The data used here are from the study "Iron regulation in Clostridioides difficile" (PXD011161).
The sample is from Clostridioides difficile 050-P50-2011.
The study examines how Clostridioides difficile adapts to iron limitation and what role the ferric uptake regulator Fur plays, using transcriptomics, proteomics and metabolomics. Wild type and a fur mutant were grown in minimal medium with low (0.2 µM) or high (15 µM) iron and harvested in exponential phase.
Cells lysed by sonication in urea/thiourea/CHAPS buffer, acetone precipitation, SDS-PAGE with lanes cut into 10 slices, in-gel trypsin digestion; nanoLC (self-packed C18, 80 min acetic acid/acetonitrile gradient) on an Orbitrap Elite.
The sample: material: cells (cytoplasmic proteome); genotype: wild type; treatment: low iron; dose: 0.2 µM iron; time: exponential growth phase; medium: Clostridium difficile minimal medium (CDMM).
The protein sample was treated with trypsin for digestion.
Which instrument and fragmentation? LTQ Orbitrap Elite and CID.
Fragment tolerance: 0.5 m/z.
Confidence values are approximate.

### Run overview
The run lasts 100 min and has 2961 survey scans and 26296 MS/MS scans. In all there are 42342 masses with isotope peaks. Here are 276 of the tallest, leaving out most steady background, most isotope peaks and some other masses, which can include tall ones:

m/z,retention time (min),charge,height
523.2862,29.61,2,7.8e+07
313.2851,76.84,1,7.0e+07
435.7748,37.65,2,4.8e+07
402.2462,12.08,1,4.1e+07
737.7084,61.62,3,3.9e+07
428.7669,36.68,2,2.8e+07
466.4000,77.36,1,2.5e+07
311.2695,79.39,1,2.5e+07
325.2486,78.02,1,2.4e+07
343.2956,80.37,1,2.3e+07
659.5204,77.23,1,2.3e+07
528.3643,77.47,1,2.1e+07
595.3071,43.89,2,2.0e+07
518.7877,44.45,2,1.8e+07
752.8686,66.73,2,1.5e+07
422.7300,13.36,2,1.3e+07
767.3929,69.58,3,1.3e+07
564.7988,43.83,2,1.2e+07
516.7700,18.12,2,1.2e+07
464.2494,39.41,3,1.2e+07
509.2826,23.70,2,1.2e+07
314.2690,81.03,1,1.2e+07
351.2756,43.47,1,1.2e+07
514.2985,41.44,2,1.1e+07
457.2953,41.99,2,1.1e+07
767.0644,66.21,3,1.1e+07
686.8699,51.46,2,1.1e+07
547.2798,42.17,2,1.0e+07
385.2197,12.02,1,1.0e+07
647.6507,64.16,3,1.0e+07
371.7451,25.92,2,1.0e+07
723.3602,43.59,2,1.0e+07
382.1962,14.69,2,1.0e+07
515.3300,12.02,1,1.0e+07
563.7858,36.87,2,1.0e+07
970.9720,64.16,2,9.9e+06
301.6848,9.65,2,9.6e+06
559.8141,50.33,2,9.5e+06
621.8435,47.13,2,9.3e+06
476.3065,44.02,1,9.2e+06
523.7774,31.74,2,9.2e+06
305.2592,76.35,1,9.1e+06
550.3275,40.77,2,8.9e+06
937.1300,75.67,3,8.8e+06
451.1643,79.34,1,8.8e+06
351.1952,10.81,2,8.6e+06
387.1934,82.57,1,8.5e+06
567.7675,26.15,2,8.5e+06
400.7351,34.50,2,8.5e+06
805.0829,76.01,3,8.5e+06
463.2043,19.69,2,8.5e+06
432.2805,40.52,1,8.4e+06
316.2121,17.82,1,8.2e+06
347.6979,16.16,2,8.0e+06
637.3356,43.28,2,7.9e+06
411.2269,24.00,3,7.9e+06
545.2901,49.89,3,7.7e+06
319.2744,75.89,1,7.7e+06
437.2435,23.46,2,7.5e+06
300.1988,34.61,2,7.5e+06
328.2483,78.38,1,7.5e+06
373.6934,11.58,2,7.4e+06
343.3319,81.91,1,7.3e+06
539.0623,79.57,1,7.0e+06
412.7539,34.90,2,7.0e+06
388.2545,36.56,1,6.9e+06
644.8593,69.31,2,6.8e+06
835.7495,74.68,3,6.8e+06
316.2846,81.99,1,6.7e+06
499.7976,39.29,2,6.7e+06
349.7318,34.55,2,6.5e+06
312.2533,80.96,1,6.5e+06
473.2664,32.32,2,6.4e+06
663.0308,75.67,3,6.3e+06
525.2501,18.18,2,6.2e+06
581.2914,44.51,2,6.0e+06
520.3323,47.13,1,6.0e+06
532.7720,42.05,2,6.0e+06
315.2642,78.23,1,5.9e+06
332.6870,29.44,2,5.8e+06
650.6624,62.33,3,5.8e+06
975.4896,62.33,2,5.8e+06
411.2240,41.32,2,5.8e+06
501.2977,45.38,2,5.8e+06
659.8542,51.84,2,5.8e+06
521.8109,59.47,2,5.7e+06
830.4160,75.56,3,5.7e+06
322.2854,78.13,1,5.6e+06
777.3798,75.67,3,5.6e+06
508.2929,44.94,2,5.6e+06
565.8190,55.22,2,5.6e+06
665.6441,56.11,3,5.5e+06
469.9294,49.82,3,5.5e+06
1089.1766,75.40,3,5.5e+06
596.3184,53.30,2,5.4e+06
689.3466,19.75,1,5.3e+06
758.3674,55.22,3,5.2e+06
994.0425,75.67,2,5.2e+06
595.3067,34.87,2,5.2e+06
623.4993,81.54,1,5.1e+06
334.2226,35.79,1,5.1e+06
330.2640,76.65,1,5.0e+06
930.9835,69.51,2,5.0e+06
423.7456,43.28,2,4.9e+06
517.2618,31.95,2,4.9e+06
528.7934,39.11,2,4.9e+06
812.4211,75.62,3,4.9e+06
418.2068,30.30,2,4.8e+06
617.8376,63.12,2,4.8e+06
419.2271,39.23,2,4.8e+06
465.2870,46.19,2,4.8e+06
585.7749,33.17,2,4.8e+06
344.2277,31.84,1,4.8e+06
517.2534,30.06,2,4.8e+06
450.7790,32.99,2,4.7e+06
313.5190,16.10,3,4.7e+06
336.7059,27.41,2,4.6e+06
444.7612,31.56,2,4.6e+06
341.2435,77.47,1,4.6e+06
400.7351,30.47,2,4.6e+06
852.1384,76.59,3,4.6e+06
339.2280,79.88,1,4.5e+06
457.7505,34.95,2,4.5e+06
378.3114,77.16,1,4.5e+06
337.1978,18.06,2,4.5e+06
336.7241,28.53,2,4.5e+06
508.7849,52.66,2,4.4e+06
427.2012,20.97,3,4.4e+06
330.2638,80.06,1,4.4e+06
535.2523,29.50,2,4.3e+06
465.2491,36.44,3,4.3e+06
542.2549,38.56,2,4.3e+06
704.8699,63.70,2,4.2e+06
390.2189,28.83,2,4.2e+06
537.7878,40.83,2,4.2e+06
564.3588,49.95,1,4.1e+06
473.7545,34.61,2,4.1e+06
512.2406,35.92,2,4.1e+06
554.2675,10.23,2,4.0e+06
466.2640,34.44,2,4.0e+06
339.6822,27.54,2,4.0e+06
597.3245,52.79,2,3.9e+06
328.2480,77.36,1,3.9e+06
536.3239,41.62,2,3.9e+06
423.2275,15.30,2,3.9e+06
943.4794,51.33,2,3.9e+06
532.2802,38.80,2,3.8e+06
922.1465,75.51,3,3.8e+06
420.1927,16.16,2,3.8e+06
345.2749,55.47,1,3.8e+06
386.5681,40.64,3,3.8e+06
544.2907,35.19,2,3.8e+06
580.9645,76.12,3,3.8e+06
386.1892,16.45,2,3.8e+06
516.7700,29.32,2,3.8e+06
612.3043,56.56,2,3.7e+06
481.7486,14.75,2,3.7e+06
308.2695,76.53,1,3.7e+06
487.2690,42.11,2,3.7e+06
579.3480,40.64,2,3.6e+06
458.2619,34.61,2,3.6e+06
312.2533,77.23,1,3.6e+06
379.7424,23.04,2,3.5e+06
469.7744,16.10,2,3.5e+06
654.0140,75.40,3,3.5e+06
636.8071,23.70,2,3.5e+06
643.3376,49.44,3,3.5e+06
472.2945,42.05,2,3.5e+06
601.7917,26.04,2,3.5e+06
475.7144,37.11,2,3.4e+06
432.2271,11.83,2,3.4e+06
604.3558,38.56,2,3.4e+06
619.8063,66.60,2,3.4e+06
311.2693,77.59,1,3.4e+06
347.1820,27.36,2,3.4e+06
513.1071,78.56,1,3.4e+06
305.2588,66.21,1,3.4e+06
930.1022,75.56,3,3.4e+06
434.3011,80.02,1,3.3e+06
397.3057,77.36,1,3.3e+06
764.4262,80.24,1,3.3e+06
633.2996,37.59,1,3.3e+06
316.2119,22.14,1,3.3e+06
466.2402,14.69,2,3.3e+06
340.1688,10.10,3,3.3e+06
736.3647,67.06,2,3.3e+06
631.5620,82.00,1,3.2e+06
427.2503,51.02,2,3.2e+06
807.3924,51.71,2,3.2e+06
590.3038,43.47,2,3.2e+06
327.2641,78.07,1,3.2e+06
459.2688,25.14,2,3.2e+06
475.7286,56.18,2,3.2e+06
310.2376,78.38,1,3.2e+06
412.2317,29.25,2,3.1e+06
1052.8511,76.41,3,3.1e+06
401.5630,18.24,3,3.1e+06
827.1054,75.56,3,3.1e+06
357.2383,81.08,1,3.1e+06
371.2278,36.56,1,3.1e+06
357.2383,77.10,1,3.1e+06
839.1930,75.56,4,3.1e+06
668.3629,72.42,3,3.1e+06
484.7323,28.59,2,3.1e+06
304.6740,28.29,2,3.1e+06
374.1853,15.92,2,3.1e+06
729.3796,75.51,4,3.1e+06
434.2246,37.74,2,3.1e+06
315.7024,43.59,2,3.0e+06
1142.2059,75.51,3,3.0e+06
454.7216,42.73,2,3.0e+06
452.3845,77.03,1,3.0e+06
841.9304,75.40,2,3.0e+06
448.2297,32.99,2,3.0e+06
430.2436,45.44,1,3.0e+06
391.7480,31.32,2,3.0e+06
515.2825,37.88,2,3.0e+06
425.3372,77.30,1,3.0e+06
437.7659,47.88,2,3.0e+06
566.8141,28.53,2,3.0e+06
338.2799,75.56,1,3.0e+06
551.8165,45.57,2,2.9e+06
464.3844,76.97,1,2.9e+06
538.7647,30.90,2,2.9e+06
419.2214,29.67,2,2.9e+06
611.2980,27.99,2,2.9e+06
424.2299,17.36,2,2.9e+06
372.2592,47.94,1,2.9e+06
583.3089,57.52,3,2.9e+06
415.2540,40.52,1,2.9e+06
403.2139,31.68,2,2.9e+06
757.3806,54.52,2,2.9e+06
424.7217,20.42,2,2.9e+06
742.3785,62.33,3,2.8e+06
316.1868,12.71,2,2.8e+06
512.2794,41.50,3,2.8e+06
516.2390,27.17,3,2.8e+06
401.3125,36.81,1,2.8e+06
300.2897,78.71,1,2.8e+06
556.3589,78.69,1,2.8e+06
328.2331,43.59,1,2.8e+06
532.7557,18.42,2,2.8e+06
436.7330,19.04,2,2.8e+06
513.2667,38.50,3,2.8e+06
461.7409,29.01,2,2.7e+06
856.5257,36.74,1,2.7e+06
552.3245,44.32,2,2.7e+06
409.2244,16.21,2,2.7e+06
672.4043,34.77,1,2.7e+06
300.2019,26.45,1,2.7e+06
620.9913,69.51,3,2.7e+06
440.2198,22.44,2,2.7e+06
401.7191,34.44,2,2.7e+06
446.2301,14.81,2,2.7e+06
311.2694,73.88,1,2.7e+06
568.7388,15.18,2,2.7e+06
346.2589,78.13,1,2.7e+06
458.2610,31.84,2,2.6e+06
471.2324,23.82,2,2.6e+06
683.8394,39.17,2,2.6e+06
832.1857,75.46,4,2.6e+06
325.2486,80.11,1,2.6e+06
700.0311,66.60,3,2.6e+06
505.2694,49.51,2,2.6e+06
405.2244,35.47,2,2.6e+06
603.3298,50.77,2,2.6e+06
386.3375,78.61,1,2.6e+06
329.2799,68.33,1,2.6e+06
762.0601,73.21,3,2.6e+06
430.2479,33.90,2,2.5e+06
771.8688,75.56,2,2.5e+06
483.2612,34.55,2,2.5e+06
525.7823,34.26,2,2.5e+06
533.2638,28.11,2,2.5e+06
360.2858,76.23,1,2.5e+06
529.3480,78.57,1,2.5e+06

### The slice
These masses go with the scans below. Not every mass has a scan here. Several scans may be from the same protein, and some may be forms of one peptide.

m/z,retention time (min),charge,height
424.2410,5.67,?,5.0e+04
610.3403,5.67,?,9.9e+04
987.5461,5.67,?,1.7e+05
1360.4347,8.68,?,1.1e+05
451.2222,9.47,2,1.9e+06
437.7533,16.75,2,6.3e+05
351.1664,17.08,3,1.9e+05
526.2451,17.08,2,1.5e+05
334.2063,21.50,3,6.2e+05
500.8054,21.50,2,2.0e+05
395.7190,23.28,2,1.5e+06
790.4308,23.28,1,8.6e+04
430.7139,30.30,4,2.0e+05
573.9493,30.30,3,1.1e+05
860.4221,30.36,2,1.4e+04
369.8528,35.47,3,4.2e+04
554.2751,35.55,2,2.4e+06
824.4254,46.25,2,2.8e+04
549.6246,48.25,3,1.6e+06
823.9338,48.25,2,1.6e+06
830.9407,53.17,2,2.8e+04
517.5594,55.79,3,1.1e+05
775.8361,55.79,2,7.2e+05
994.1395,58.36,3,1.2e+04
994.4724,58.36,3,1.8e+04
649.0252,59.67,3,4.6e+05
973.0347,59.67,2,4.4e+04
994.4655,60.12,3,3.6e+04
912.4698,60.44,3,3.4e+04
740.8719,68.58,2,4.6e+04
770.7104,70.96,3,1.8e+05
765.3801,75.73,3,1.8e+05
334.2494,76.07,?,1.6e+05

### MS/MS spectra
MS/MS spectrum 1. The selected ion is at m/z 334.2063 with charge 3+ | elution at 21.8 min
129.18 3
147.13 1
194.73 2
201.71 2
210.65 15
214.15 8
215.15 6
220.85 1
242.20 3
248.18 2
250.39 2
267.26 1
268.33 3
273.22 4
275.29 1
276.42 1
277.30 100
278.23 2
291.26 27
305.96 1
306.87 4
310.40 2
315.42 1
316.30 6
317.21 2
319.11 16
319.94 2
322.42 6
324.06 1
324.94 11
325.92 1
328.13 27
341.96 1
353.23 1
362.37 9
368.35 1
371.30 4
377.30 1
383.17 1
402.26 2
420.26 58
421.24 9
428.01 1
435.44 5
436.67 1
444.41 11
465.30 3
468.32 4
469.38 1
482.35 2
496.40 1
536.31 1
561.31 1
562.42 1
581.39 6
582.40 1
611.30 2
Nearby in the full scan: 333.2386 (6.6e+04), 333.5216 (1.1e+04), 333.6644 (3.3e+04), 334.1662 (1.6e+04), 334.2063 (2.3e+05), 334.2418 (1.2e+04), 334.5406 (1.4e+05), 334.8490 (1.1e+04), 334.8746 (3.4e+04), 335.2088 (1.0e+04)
Assignment: LKEPITATK
Chance of being right: 0.99
From: Calcium-binding adhesion protein (CD630_27970, Q183N3)
Fragment annotation:
248.18 y2
319.11 y3
420.26 y4
210.65 y4^2
444.41 y8^2
242.20 b2
468.32 b4
581.39 b5
291.26 b5^2
129.18 y1-H2O
214.15 a2
328.13 precursor-H2O^3
421.24 y4 isotope
469.38 b4 isotope
582.40 b5 isotope

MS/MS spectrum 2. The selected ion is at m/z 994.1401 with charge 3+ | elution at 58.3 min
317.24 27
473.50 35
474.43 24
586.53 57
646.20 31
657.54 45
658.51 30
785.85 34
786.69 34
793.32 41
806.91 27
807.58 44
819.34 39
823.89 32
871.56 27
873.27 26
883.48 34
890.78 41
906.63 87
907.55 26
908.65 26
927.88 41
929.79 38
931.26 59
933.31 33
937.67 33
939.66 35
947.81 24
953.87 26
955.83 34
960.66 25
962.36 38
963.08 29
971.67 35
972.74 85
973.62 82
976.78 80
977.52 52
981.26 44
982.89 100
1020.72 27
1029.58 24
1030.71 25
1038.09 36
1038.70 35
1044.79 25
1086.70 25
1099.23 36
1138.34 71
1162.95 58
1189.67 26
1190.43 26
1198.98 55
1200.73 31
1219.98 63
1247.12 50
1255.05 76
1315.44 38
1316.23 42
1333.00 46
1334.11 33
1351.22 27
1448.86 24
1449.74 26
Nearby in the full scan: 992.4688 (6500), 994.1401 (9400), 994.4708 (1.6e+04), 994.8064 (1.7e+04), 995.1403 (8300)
Assignment: DKNGQYTVNSNNLGM(ox)QNDWQALGVAAR
Chance of being right: 0.99
From: Calcium-binding adhesion protein (CD630_27970, Q183N3)
Fragment annotation:
317.24 y3
473.50 y5
586.53 y6
657.54 y7
785.85 y8
971.67 y9
1086.70 y10
1200.73 y11
823.89 y15^2
937.67 y17^2
981.26 y18^2
1038.09 y19^2
1138.34 y21^2
1219.98 y22^2
807.58 b7
906.63 b8
1020.72 b9
1448.86 b13
1162.95 b20^2
1255.05 b22^2
1333.00 b24^2
871.56 y16-H2O^2
907.55 b8 isotope
1449.74 b13 isotope

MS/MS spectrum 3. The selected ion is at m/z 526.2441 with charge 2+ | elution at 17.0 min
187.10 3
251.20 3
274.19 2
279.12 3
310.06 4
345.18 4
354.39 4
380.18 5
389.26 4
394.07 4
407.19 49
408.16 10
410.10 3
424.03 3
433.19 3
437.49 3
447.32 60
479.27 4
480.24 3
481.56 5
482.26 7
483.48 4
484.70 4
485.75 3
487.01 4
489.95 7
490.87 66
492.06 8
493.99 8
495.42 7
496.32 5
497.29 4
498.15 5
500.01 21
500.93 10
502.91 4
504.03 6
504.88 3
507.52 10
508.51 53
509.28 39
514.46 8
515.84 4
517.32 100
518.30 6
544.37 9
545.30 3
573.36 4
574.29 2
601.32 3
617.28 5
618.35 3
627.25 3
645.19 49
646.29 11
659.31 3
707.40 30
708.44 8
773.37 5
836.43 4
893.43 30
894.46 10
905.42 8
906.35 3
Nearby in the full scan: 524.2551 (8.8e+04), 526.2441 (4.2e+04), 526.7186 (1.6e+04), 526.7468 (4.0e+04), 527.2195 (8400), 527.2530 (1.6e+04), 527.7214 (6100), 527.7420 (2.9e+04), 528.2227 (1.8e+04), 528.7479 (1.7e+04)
Assignment: ASGEYHPYK
Chance of being right: 0.99
From: Calcium-binding adhesion protein (CD630_27970, Q183N3)
Fragment annotation:
407.19 y3
544.37 y4
707.40 y5
836.43 y6
893.43 y7
447.32 y7^2
490.87 y8^2
345.18 b4
645.19 b6
905.42 b8
389.26 y3-H2O
627.25 b6-H2O
617.28 a6
517.32 precursor-H2O^2
408.16 y3 isotope
545.30 y4 isotope
646.29 b6 isotope
708.44 y5 isotope
894.46 y7 isotope
906.35 b8 isotope

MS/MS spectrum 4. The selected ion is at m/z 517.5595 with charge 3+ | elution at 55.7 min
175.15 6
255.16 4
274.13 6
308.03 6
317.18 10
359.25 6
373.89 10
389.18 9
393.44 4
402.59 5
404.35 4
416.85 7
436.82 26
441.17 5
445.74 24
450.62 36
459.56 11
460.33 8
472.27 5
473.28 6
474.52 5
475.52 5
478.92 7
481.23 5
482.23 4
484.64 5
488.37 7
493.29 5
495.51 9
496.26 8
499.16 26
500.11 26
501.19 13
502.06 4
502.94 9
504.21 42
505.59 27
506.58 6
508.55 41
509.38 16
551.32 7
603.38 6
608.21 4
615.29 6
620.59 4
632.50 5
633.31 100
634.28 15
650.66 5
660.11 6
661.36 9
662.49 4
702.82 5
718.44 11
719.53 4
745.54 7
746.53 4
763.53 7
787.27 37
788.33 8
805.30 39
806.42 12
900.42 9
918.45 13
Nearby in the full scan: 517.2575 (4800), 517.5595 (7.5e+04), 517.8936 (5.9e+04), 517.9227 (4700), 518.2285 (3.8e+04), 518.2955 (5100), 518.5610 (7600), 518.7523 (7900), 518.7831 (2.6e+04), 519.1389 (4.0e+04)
Assignment: FYEYDSIEDDVR
Chance of being right: 0.99
From: Calcium-binding adhesion protein (CD630_27970, Q183N3)
Fragment annotation:
175.15 y1
274.13 y2
389.18 y3
504.21 y4
633.31 y5
317.18 y5^2
373.89 y6^2
603.38 b4
805.30 b6
918.45 b7
459.56 b7^2
615.29 y5-H2O
787.27 b6-H2O
900.42 b7-H2O
450.62 b7-H2O^2
634.28 y5 isotope
788.33 b6-H2O isotope
806.42 b6 isotope

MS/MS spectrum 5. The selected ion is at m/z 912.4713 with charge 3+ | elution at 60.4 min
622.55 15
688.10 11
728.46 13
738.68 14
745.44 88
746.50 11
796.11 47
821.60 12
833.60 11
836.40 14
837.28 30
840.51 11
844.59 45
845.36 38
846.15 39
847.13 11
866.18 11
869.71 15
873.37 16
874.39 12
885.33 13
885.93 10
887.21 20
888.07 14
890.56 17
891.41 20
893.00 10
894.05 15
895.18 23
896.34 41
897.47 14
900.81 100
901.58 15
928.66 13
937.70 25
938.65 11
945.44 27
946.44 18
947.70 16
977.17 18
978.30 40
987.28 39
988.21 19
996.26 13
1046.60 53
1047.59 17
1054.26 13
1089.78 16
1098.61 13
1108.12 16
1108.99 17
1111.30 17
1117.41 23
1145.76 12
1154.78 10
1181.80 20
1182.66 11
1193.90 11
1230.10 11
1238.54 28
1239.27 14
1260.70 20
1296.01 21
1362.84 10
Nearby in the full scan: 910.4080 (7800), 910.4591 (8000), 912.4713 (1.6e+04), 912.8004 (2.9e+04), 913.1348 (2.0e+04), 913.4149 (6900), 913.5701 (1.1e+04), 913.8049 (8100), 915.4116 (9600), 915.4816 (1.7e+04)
Assignment: LAQDLYNDRATLTDVTTVNQEINK
Chance of being right: 0.90
From: Calcium-binding adhesion protein (CD630_27970, Q183N3)
Fragment annotation:
745.44 y6
844.59 y7
945.44 y8
1046.60 y9
1260.70 y11
1154.78 y20^2
688.10 b12^2
796.11 b14^2
896.34 b16^2
996.26 b18^2
1181.80 b21^2
937.70 b17-H2O^2
987.28 b18-H2O^2
1145.76 y10 or y20-H2O^2
746.50 y6 isotope
946.44 y8 isotope
1047.59 y9 isotope

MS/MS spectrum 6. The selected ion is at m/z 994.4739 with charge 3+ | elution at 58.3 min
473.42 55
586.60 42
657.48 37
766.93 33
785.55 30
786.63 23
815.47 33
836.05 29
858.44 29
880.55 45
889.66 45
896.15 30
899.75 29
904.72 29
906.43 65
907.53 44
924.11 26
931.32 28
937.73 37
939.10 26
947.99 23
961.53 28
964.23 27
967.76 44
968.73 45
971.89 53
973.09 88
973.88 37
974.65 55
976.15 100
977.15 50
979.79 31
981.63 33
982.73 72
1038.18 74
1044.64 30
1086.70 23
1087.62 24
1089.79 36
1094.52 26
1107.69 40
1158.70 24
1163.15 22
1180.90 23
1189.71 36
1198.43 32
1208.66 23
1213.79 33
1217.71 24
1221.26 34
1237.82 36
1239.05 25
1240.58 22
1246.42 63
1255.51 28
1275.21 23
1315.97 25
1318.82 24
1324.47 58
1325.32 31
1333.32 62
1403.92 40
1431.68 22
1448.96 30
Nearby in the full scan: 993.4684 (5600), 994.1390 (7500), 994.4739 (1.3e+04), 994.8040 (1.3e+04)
Assignment: DKNGQYTVNSNNLGM(ox)QNDWQALGVAAR with an M+1 precursor
Chance of being right: 0.75
Alternative assignments: DKN(deam)GQYTVNSNNLGM(ox)QNDWQALGVAAR, probability 0.10
From: Calcium-binding adhesion protein (CD630_27970, Q183N3), if the peptide is right
Fragment annotation for the first candidate:
473.42 y5
586.60 y6
657.48 y7
785.55 y8
971.89 y9
1086.70 y10
766.93 y14^2
880.55 y16^2
937.73 y17^2
1038.18 y19^2
1087.62 y20^2
906.43 b8
1107.69 b10
1448.96 b13
947.99 b17^2
1198.43 b21^2
1403.92 b26^2
1318.82 b12-NH3
939.10 b17-H2O^2
907.53 b8 isotope

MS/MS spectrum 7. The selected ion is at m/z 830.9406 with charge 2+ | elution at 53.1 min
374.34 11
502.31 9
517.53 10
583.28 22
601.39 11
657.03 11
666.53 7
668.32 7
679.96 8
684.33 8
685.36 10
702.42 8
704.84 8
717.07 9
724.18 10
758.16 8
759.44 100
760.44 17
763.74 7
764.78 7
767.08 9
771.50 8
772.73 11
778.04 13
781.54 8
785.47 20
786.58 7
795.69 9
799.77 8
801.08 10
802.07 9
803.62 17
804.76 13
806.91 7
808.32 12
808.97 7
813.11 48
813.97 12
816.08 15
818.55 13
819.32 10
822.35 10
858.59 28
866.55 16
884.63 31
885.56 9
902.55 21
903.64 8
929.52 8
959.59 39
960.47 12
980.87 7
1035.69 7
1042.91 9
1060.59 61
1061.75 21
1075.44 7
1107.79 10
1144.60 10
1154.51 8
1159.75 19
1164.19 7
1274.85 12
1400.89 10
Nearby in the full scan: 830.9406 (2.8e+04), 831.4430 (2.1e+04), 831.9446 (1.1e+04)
Assignment: ATLTDVTTVNQE(me)INK
Chance of being right: 0.90
From: Calcium-binding adhesion protein (CD630_27970, Q183N3)
Fragment annotation:
374.34 y3
517.53 y4
759.44 y6
858.59 y7
959.59 y8
1060.59 y9
1159.75 y10
1274.85 y11
795.69 y14^2
502.31 b5
601.39 b6
702.42 b7
803.62 b8
902.55 b9
1144.60 b11
1400.89 b13
785.47 b8-H2O
884.63 b9-H2O
760.44 y6 isotope
786.58 b8-H2O isotope
885.56 b9-H2O isotope
903.64 b9 isotope
960.47 y8 isotope
1061.75 y9 isotope

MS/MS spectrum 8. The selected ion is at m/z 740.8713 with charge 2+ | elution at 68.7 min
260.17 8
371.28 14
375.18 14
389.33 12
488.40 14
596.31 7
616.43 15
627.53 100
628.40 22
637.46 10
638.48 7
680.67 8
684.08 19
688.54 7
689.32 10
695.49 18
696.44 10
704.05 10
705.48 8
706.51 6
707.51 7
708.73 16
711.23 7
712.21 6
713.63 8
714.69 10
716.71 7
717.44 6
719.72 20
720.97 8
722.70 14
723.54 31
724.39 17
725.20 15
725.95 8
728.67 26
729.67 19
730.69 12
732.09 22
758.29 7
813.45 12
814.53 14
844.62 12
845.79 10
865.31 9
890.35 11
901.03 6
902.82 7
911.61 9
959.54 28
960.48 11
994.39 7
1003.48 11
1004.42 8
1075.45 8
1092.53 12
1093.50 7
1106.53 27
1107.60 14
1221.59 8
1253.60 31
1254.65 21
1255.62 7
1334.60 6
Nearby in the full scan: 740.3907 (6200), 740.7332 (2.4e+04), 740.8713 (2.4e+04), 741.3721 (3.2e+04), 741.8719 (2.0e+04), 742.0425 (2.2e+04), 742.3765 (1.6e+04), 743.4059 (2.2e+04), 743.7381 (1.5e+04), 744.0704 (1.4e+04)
Assignment: NLFM(ox)DDLQVELK
Chance of being right: 0.99
From: Calcium-binding adhesion protein (CD630_27970, Q183N3)
Fragment annotation:
260.17 y2
389.33 y3
488.40 y4
616.43 y5
844.62 y7
959.54 y8
1106.53 y9
1253.60 y10
627.53 y10^2
684.08 y11^2
375.18 b3
865.31 b7
1092.53 b9
1221.59 b10
1334.60 b11
371.28 y3-H2O
1075.45 b9-NH3
732.09 precursor-H2O^2
960.48 y8 isotope
1093.50 b9 isotope
1107.60 y9 isotope
1254.65 y10 isotope

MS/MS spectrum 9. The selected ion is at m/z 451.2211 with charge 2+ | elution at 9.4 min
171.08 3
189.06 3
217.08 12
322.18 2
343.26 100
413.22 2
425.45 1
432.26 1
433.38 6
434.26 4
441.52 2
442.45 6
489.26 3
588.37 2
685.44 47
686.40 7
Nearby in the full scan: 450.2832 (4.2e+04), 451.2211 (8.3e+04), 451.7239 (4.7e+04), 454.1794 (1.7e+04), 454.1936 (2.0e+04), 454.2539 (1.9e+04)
Assignment: TDPVNNNK
Chance of being right: 0.90
From: Calcium-binding adhesion protein (CD630_27970, Q183N3)
Fragment annotation:
489.26 y4
588.37 y5
685.44 y6
343.26 y6^2
217.08 b2
413.22 b4
189.06 a2
442.45 precursor-H2O^2
686.40 y6 isotope

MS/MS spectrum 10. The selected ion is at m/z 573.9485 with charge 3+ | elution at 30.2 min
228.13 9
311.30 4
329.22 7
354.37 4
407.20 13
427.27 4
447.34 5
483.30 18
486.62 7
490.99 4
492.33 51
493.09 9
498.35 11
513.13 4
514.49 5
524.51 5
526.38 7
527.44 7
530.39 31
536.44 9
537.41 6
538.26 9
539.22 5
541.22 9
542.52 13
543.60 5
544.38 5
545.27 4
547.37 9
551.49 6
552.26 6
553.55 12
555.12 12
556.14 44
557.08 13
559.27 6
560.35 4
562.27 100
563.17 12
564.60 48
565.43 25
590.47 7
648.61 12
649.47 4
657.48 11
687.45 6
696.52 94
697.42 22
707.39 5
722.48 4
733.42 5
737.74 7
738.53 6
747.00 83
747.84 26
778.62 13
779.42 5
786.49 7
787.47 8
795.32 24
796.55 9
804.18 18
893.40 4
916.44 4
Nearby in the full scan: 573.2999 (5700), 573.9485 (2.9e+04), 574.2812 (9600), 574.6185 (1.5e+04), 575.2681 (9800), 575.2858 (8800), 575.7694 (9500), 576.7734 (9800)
Relative to scan 3, this peptide measures about 668.35 Da heavier. The peaks in common include that scan's y3, y5, y7 and y7^2.
Assignment: LNTPDKASGEYHPYK
Chance of being right: 0.99
From: Calcium-binding adhesion protein (CD630_27970, Q183N3)
Fragment annotation:
407.20 y3
707.39 y5
893.40 y7
447.34 y7^2
590.47 y10^2
696.52 y12^2
747.00 y13^2
804.18 y14^2
536.44 y14^3
228.13 b2
329.22 b3
541.22 b5
657.48 b12^2
787.47 b14^2
778.62 b14-H2O^2
498.35 b10-H2O^2 or y13^3

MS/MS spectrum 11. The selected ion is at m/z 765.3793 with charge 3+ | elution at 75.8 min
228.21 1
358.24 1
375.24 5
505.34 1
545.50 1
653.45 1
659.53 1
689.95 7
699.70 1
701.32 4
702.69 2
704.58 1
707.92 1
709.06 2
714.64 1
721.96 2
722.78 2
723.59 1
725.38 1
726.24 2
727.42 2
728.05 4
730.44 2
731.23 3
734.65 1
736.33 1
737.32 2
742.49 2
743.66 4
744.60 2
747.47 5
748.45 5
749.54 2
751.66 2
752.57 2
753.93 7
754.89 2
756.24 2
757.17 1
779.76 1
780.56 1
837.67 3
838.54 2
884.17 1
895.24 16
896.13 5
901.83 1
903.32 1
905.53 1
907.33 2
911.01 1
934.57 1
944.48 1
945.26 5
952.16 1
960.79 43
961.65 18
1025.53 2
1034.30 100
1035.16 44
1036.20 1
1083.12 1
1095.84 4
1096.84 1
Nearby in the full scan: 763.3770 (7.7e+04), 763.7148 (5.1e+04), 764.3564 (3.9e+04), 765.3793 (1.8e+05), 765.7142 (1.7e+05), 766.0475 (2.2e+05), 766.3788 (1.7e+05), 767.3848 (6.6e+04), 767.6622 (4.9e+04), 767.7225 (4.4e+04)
Assignment: NLFMDDLQVELKEDVTQEK
Chance of being right: 0.90
From: Calcium-binding adhesion protein (CD630_27970, Q183N3)
Fragment annotation:
895.24 y15^2
960.79 y16^2
1034.30 y17^2
689.95 y17^3
375.24 b3
701.32 y6-H2O

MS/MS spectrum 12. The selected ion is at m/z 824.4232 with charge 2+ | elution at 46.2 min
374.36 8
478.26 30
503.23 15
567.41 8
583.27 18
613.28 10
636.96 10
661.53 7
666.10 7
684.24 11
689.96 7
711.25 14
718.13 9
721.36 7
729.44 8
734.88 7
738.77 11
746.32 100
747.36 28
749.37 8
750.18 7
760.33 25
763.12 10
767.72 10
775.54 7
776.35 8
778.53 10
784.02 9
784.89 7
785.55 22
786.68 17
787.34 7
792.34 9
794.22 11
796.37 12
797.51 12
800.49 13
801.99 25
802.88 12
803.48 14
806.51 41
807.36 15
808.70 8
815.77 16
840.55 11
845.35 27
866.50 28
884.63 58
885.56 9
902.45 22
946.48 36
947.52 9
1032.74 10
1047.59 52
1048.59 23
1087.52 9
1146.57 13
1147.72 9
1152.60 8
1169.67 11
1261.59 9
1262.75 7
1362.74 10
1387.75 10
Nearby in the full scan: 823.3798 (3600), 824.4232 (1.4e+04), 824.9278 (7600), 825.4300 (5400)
Compared with scan 7, this peptide measures about 13.03 Da lighter. Shared peaks include scan 7's b8, b9 and y3. Shifted by that mass: that scan's b13 to 1387.75, y6 to 746.32, y7 to 845.35, y8 to 946.48, y9 to 1047.59.
Assignment: ATLTDVTTVN(deam)QEINK
Chance of being right: 0.80
Alternative assignments: ATLTDVTTVNQ(deam)EINK, probability 0.20
From: Calcium-binding adhesion protein (CD630_27970, Q183N3)
Fragment annotation for the first candidate:
374.36 y3
503.23 y4
746.32 y6
845.35 y7
946.48 y8
1047.59 y9
1146.57 y10
1261.59 y11
1362.74 y12
803.48 b8
902.45 b9
1387.75 b13
613.28 y5-H2O
583.27 b6-H2O
684.24 b7-H2O
775.54 a8
747.36 y6 isotope
947.52 y8 isotope
1048.59 y9 isotope
1147.72 y10 isotope
1262.75 y11 isotope

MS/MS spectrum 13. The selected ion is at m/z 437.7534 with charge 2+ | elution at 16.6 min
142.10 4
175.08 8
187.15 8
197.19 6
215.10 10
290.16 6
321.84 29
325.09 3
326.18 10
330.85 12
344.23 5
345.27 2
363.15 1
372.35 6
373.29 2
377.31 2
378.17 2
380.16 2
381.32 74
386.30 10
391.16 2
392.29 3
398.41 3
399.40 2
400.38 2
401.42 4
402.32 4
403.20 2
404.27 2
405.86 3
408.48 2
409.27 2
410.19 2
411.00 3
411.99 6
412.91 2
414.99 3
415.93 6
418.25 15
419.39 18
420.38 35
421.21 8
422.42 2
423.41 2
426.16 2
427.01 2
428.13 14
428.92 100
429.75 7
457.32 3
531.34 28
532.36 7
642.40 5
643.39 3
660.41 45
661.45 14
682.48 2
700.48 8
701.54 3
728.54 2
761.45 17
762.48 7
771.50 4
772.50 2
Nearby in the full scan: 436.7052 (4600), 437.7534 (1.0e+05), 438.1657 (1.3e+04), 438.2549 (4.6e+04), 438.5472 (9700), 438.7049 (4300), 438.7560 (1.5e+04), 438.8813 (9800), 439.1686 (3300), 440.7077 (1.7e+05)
Assignment: ITELKDR
Chance of being right: 0.99
From: Calcium-binding adhesion protein (CD630_27970, Q183N3)
Fragment annotation:
175.08 y1
290.16 y2
418.25 y3
531.34 y4
660.41 y5
330.85 y5^2
761.45 y6
381.32 y6^2
215.10 b2
344.23 b3
457.32 b4
700.48 b6
642.40 y5-H2O
321.84 y5-H2O^2
197.19 b2-H2O
326.18 b3-H2O
682.48 b6-H2O
187.15 a2
428.92 precursor-H2O^2
532.36 y4 isotope
661.45 y5 isotope
701.54 b6 isotope
762.48 y6 isotope

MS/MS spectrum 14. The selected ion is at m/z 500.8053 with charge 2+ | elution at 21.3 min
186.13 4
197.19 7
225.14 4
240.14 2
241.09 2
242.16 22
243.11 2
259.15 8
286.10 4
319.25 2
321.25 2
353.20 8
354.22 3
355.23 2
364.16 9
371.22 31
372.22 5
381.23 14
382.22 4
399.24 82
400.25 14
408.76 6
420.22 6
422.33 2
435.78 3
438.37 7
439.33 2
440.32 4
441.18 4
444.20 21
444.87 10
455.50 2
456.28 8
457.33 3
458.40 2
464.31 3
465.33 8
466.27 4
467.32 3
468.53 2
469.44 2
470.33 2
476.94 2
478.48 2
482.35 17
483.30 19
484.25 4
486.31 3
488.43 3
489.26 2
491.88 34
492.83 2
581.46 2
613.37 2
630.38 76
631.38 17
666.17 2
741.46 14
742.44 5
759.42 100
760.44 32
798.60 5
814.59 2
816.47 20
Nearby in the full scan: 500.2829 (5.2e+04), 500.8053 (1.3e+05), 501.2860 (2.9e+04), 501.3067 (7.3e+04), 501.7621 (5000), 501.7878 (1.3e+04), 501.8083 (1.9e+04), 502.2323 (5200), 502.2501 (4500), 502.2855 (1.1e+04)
The same neutral mass as scan 1, in a different charge state and at about the same time. Shared peaks include that scan's b2, y3, y4 and y8^2.
Assignment: LKEPITATK
Chance of being right: 0.99
From: Calcium-binding adhesion protein (CD630_27970, Q183N3)
Fragment annotation:
319.25 y3
420.22 y4
630.38 y6
759.42 y7
444.20 y8^2
242.16 b2
371.22 b3
613.37 y6-NH3
741.46 y7-H2O
225.14 b2-NH3
353.20 b3-H2O
440.32 a4
491.88 precursor-H2O^2
372.22 b3 isotope
631.38 y6 isotope
760.44 y7 isotope

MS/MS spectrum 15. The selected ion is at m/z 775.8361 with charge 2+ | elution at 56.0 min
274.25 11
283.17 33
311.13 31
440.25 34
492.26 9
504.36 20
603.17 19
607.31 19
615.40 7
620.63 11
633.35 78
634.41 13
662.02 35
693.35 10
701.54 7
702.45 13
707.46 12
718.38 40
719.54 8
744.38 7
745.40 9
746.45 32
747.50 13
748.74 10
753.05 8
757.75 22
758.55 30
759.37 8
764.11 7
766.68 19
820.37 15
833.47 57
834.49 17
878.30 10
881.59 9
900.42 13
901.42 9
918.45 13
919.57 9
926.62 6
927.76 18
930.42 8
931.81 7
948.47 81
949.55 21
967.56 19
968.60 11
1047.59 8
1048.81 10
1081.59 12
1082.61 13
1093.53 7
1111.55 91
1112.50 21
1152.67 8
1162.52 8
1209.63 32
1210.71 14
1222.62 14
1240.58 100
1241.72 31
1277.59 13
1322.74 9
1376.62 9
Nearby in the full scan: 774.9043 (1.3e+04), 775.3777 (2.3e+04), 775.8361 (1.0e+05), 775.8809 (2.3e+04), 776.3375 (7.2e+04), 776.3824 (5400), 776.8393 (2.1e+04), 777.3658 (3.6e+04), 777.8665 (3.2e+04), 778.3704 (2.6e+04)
Same neutral mass as scan 4, at another charge and at about the same time. Recurring here: scan 4's b4, b7, y2, y4 and y5.
Assignment: FYEYDSIEDDVR
Chance of being right: 0.99
From: Calcium-binding adhesion protein (CD630_27970, Q183N3)
Fragment annotation:
274.25 y2
504.36 y4
633.35 y5
746.45 y6
833.47 y7
948.47 y8
1111.55 y9
1240.58 y10
702.45 y11^2
311.13 b2
440.25 b3
603.17 b4
718.38 b5
918.45 b7
1047.59 b8
1162.52 b9
1277.59 b10
1376.62 b11
615.40 y5-H2O
1093.53 y9-H2O
1222.62 y10-H2O
900.42 b7-H2O
283.17 a2
634.41 y5 isotope
719.54 b5 isotope
747.50 y6 isotope
834.49 y7 isotope
901.42 b7-H2O isotope
919.57 b7 isotope
949.55 y8 isotope
1112.50 y9 isotope
1241.72 y10 isotope

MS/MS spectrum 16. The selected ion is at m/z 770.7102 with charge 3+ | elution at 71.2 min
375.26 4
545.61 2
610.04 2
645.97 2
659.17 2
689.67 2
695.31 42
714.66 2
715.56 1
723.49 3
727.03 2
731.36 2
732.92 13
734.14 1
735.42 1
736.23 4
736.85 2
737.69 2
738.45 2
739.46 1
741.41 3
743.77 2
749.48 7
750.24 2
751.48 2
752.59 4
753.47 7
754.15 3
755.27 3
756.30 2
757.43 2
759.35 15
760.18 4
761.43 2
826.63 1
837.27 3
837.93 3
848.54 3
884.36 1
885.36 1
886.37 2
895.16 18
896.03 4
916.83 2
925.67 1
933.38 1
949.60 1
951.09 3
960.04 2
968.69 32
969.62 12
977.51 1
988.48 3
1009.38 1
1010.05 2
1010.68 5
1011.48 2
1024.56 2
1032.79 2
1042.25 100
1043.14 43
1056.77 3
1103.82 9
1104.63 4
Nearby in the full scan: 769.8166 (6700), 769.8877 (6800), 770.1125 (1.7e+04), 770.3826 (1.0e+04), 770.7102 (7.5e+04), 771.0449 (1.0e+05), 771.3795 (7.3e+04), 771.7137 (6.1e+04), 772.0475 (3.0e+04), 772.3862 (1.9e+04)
Against scan 11, the neutral mass is about 15.99 Da heavier. Recurring here: that scan's b3 and y15^2. Moved by the same mass, divided by the ion's charge: that scan's y16^2 to 968.69, y17^2 to 1042.25, y17^3 to 695.31.
Assignment: NLFM(ox)DDLQVELKEDVTQEK
Chance of being right: 0.99
From: Calcium-binding adhesion protein (CD630_27970, Q183N3)
Fragment annotation:
848.54 y7
895.16 y15^2
968.69 y16^2
1042.25 y17^2
695.31 y17^3
732.92 y18^3
375.26 b3

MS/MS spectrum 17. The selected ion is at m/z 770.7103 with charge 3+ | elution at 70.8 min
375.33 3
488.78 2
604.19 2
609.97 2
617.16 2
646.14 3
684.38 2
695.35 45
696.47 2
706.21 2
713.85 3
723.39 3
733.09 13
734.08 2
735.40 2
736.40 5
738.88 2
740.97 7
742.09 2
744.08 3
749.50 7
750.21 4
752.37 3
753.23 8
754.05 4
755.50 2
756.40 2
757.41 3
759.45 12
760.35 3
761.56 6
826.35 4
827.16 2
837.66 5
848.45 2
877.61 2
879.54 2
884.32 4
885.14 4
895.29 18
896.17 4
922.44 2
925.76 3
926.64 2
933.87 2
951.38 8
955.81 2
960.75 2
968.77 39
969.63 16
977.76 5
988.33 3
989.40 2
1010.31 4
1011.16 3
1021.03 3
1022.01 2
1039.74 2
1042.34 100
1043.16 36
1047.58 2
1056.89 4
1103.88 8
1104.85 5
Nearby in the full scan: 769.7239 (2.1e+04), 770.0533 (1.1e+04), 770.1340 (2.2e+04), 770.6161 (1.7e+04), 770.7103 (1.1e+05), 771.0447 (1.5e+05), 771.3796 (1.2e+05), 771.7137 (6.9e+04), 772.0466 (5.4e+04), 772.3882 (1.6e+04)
Same precursor as scan 16 and at about the same time. Shared peaks include that scan's b3, y15^2, y16^2, y17^2, y17^3 and y18^3.
Assignment: NLFM(ox)DDLQVELKEDVTQEK
Chance of being right: 0.99
From: Calcium-binding adhesion protein (CD630_27970, Q183N3)
Fragment annotation:
604.19 y5
609.97 y10^2
837.66 y14^2
895.29 y15^2
968.77 y16^2
1042.34 y17^2
695.35 y17^3
733.09 y18^3
375.33 b3
752.37 b6

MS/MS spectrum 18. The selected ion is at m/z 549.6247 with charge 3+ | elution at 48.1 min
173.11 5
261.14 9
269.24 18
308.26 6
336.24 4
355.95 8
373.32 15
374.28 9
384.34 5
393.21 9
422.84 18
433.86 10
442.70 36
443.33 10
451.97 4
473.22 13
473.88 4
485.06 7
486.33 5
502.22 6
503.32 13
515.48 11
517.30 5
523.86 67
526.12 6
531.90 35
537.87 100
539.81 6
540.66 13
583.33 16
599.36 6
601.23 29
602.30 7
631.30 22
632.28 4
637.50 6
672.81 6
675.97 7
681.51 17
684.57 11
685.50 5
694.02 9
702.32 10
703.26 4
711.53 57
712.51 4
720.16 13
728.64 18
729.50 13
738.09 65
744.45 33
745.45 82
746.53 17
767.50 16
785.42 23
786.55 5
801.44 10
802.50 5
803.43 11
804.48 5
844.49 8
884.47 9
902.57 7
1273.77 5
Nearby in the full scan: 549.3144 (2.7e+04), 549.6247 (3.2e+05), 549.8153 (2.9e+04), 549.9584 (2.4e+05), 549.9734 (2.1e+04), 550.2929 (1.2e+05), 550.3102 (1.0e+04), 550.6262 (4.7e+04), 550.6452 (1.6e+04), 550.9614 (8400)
Compared with scan 7, this peptide measures about 14.01 Da lighter. The peaks in common include that scan's b5, b6, b7, b8 and b9. Moved by the same mass: that scan's y4 to 503.32, y6 to 745.45, y7 to 844.49.
Assignment: ATLTDVTTVNQEINK
Chance of being right: 0.99
From: Calcium-binding adhesion protein (CD630_27970, Q183N3)
Fragment annotation:
261.14 y2
503.32 y4
631.30 y5
745.45 y6
373.32 y6^2
844.49 y7
422.84 y7^2
473.22 y8^2
523.86 y9^2
681.51 y12^2
738.09 y13^2
173.11 b2
502.22 b5
601.23 b6
702.32 b7
803.43 b8
902.57 b9
451.97 b9^2
1273.77 b12
637.50 b12^2
694.02 b13^2
486.33 y4-NH3
583.33 b6-H2O
785.42 b8-H2O
393.21 b8-H2O^2
884.47 b9-H2O
442.70 b9-H2O^2
602.30 b6 isotope
632.28 y5 isotope
703.26 b7 isotope
746.53 y6 isotope
786.55 b8-H2O isotope
804.48 b8 isotope

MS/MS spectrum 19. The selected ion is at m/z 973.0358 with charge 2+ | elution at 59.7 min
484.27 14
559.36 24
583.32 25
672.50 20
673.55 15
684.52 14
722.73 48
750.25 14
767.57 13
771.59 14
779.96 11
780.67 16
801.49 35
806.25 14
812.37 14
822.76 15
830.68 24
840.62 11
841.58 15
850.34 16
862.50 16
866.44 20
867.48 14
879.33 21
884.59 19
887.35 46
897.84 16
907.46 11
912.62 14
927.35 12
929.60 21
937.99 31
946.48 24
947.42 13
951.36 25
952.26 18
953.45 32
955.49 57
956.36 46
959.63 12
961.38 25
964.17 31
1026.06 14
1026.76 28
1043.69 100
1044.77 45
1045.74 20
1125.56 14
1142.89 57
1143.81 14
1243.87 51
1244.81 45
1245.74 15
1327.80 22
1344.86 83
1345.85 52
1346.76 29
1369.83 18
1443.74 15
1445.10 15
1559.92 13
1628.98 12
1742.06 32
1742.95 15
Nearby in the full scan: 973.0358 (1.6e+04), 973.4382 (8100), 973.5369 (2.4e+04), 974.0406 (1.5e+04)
Relative to scan 18, the neutral mass is about 298.20 Da heavier. Moved by the same mass: that scan's y2 to 559.36 (y5 here), y4 to 801.49 (y7 here), y5 to 929.60 (y8 here), y6 to 1043.69 (y9 here), y7 to 1142.89 (y10 here).
Assignment: ATLTDVTTVNQEINKLGK
Chance of being right: 0.99
From: Calcium-binding adhesion protein (CD630_27970, Q183N3)
Fragment annotation:
559.36 y5
672.50 y6
801.49 y7
929.60 y8
1043.69 y9
1142.89 y10
1243.87 y11
1344.86 y12
1443.74 y13
722.73 y13^2
779.96 y14^2
830.68 y15^2
887.35 y16^2
937.99 y17^2
1628.98 b15
1742.06 b16
912.62 y8-NH3
1327.80 y12-NH3
484.27 b5-H2O
583.32 b6-H2O
684.52 b7-H2O
884.59 b9-H2O
1369.83 b13-NH3
964.17 precursor-H2O^2
1044.77 y9 isotope
1143.81 y10 isotope
1244.81 y11 isotope
1345.85 y12 isotope
1742.95 b16 isotope

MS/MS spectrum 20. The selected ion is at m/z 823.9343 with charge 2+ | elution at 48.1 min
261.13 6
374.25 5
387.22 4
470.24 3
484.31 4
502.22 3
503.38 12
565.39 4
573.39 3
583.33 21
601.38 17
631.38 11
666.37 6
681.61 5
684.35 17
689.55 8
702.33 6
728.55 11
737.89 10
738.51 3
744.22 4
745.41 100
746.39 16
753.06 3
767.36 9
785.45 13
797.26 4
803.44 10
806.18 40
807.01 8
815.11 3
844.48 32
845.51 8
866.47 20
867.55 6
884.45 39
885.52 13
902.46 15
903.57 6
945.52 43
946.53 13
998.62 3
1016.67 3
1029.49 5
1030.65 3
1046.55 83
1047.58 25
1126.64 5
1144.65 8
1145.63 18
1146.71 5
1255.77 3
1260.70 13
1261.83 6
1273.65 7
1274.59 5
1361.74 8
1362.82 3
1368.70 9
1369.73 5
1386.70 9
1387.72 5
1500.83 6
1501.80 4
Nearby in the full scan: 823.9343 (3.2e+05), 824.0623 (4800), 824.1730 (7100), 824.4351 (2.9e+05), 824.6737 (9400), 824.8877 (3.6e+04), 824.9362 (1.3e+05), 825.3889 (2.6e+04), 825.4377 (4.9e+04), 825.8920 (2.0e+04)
Same neutral mass as scan 18, in a different charge state and at about the same time. The peaks in common include scan 18's b12, y2, y4, y5, y6, y7, y12^2 and y13^2.
Assignment: ATLTDVTTVNQEINK
Chance of being right: 0.99
From: Calcium-binding adhesion protein (CD630_27970, Q183N3)
Fragment annotation:
261.13 y2
374.25 y3
503.38 y4
631.38 y5
745.41 y6
844.48 y7
945.52 y8
1046.55 y9
1145.63 y10
1260.70 y11
1361.74 y12
681.61 y12^2
737.89 y13^2
387.22 b4
502.22 b5
601.38 b6
702.33 b7
803.44 b8
902.46 b9
1016.67 b10
1144.65 b11
1273.65 b12
1386.70 b13
1500.83 b14
1029.49 y9-NH3
484.31 b5-H2O
583.33 b6-H2O
684.35 b7-H2O
785.45 b8-H2O
884.45 b9-H2O
998.62 b10-H2O
1126.64 b11-H2O
1255.77 b12-H2O
1368.70 b13-H2O
815.11 precursor-H2O^2
746.39 y6 isotope
845.51 y7 isotope
885.52 b9-H2O isotope
903.57 b9 isotope
946.53 y8 isotope
1030.65 y9-NH3 isotope
1047.58 y9 isotope
1146.71 y10 isotope
1261.83 y11 isotope
1274.59 b12 isotope
1362.82 y12 isotope
1387.72 b13 isotope
1501.80 b14 isotope

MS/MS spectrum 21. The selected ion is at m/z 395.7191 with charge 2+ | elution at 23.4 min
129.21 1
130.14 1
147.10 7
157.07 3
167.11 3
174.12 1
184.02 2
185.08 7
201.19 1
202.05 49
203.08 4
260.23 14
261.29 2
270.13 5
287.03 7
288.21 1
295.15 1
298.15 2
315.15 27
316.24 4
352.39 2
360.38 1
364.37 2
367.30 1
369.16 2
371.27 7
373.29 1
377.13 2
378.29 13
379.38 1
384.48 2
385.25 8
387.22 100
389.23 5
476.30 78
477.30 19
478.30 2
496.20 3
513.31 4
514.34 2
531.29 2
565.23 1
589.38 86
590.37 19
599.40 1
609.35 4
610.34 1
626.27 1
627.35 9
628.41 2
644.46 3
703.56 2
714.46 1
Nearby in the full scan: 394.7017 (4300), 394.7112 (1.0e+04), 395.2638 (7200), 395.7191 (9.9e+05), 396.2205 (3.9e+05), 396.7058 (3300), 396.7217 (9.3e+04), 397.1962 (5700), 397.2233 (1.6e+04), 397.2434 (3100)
Assignment: SNISELK
Chance of being right: 0.99
From: Calcium-binding adhesion protein (CD630_27970, Q183N3)
Fragment annotation:
147.10 y1
260.23 y2
389.23 y3
476.30 y4
589.38 y5
352.39 y6^2
202.05 b2
315.15 b3
531.29 b5
644.46 b6
371.27 y3-H2O
185.08 b2-NH3
385.25 b4-NH3
513.31 b5-H2O
627.35 b6-NH3
477.30 y4 isotope
590.37 y5 isotope
628.41 b6-NH3 isotope

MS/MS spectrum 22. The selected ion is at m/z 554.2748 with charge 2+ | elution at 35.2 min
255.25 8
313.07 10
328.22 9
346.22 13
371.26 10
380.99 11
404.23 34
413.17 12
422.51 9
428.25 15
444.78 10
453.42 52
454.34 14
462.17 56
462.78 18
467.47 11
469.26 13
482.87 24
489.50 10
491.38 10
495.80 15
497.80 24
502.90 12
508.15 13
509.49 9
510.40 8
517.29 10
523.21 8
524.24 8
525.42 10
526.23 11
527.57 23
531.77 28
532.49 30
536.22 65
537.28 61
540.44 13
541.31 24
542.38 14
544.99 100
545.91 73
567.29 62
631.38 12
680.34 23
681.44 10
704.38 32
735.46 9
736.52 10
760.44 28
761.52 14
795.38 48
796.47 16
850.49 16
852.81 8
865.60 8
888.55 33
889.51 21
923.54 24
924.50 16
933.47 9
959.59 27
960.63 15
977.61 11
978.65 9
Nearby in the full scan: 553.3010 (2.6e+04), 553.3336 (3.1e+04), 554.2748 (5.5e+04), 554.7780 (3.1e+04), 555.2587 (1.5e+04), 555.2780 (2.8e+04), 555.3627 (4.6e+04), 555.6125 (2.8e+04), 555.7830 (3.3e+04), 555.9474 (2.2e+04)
Assignment: LAQDLYNDR
Chance of being right: 0.99
From: Calcium-binding adhesion protein (CD630_27970, Q183N3)
Fragment annotation:
404.23 y3
567.29 y4
680.34 y5
795.38 y6
923.54 y7
462.17 y7^2
497.80 y8^2
313.07 b3
428.25 b4
541.31 b5
704.38 b6
933.47 b8
524.24 b5-NH3
544.99 precursor-H2O^2
681.44 y5 isotope
796.47 y6 isotope
924.50 y7 isotope

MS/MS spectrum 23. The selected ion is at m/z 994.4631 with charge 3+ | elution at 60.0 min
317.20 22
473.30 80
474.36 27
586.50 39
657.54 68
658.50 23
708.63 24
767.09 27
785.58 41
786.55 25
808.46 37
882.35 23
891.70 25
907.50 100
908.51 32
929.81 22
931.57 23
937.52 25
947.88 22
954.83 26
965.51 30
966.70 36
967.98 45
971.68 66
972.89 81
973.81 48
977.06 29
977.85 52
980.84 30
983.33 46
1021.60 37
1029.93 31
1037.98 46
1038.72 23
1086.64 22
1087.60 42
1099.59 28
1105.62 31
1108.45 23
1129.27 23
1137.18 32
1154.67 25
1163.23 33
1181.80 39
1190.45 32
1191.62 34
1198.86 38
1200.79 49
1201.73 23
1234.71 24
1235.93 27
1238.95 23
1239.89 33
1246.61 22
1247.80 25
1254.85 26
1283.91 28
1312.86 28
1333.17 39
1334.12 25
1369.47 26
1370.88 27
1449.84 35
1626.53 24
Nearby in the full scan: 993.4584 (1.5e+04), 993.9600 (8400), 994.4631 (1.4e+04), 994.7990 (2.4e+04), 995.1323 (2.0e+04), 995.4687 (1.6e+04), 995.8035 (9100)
Against scan 2, the neutral mass is about 0.97 Da heavier. Shared peaks include scan 2's y7, y8, y9, y10, y11, y17^2, y18^2 and y19^2.
Assignment: DKN(deam)GQYTVNSNNLGM(ox)QNDWQALGVAAR
Chance of being right: 0.90
Alternative assignments: DKNGQ(deam)YTVNSNNLGM(ox)QNDWQALGVAAR, probability 0.05
From: Calcium-binding adhesion protein (CD630_27970, Q183N3)
Fragment annotation for the first candidate:
317.20 y3
473.30 y5
586.50 y6
657.54 y7
785.58 y8
971.68 y9
1086.64 y10
1200.79 y11
767.09 y14^2
937.52 y17^2
980.84 y18^2
1037.98 y19^2
1087.60 y20^2
808.46 b7
907.50 b8
1021.60 b9
1449.84 b13
891.70 b16^2
1163.23 b20^2
1198.86 b21^2
1333.17 b24^2
1129.27 y21-H2O^2
1283.91 y23^2 or b23^2
474.36 y5 isotope
658.50 y7 isotope
786.55 y8 isotope
908.51 b8 isotope
1201.73 y11 isotope

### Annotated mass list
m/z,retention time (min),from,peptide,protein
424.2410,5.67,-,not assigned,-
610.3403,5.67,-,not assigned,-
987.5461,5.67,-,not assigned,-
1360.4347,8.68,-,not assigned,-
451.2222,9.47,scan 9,TDPVNNNK,Calcium-binding adhesion protein (Q183N3)
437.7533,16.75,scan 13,ITELKDR,Calcium-binding adhesion protein (Q183N3)
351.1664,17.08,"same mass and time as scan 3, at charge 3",ASGEYHPYK,Calcium-binding adhesion protein (Q183N3)
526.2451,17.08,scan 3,ASGEYHPYK,Calcium-binding adhesion protein (Q183N3)
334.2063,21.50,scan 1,LKEPITATK,Calcium-binding adhesion protein (Q183N3)
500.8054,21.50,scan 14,LKEPITATK,Calcium-binding adhesion protein (Q183N3)
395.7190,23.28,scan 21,SNISELK,Calcium-binding adhesion protein (Q183N3)
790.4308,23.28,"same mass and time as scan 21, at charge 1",SNISELK,Calcium-binding adhesion protein (Q183N3)
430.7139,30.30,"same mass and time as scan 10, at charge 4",LNTPDKASGEYHPYK,Calcium-binding adhesion protein (Q183N3)
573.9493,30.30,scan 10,LNTPDKASGEYHPYK,Calcium-binding adhesion protein (Q183N3)
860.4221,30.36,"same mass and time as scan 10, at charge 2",LNTPDKASGEYHPYK,Calcium-binding adhesion protein (Q183N3)
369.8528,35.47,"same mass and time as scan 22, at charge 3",LAQDLYNDR,Calcium-binding adhesion protein (Q183N3)
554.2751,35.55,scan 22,LAQDLYNDR,Calcium-binding adhesion protein (Q183N3)
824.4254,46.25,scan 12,ATLTDVTTVN(deam)QEINK (site uncertain),Calcium-binding adhesion protein (Q183N3)
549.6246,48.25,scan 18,ATLTDVTTVNQEINK,Calcium-binding adhesion protein (Q183N3)
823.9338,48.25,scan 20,ATLTDVTTVNQEINK,Calcium-binding adhesion protein (Q183N3)
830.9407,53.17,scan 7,ATLTDVTTVNQE(me)INK,Calcium-binding adhesion protein (Q183N3)
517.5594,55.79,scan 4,FYEYDSIEDDVR,Calcium-binding adhesion protein (Q183N3)
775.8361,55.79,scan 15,FYEYDSIEDDVR,Calcium-binding adhesion protein (Q183N3)
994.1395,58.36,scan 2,DKNGQYTVNSNNLGM(ox)QNDWQALGVAAR,Calcium-binding adhesion protein (Q183N3)
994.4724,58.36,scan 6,DKNGQYTVNSNNLGM(ox)QNDWQALGVAAR with an M+1 precursor (uncertain),"Calcium-binding adhesion protein (Q183N3), if the peptide is right"
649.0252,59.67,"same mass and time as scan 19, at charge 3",ATLTDVTTVNQEINKLGK,Calcium-binding adhesion protein (Q183N3)
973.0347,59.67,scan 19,ATLTDVTTVNQEINKLGK,Calcium-binding adhesion protein (Q183N3)
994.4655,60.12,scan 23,DKN(deam)GQYTVNSNNLGM(ox)QNDWQALGVAAR (site uncertain),Calcium-binding adhesion protein (Q183N3)
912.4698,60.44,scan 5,LAQDLYNDRATLTDVTTVNQEINK,Calcium-binding adhesion protein (Q183N3)
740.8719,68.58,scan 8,NLFM(ox)DDLQVELK,Calcium-binding adhesion protein (Q183N3)
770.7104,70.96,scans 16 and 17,NLFM(ox)DDLQVELKEDVTQEK,Calcium-binding adhesion protein (Q183N3)
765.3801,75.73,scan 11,NLFMDDLQVELKEDVTQEK,Calcium-binding adhesion protein (Q183N3)
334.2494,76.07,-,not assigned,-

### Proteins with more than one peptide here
- Scans 1, 2, 3, 4, 5, 7, 8, 9, 10, 11, 12, 13, 14, 15, 16, 17, 18, 19, 20, 21, 22 and 23: 14 peptides of Calcium-binding adhesion protein (CD630_27970, Q183N3). These scans cover residues 851-858, 864-872, 885-944, 953-979 and 982-1008 of its 1987 residues. Scan 6 may belong here too.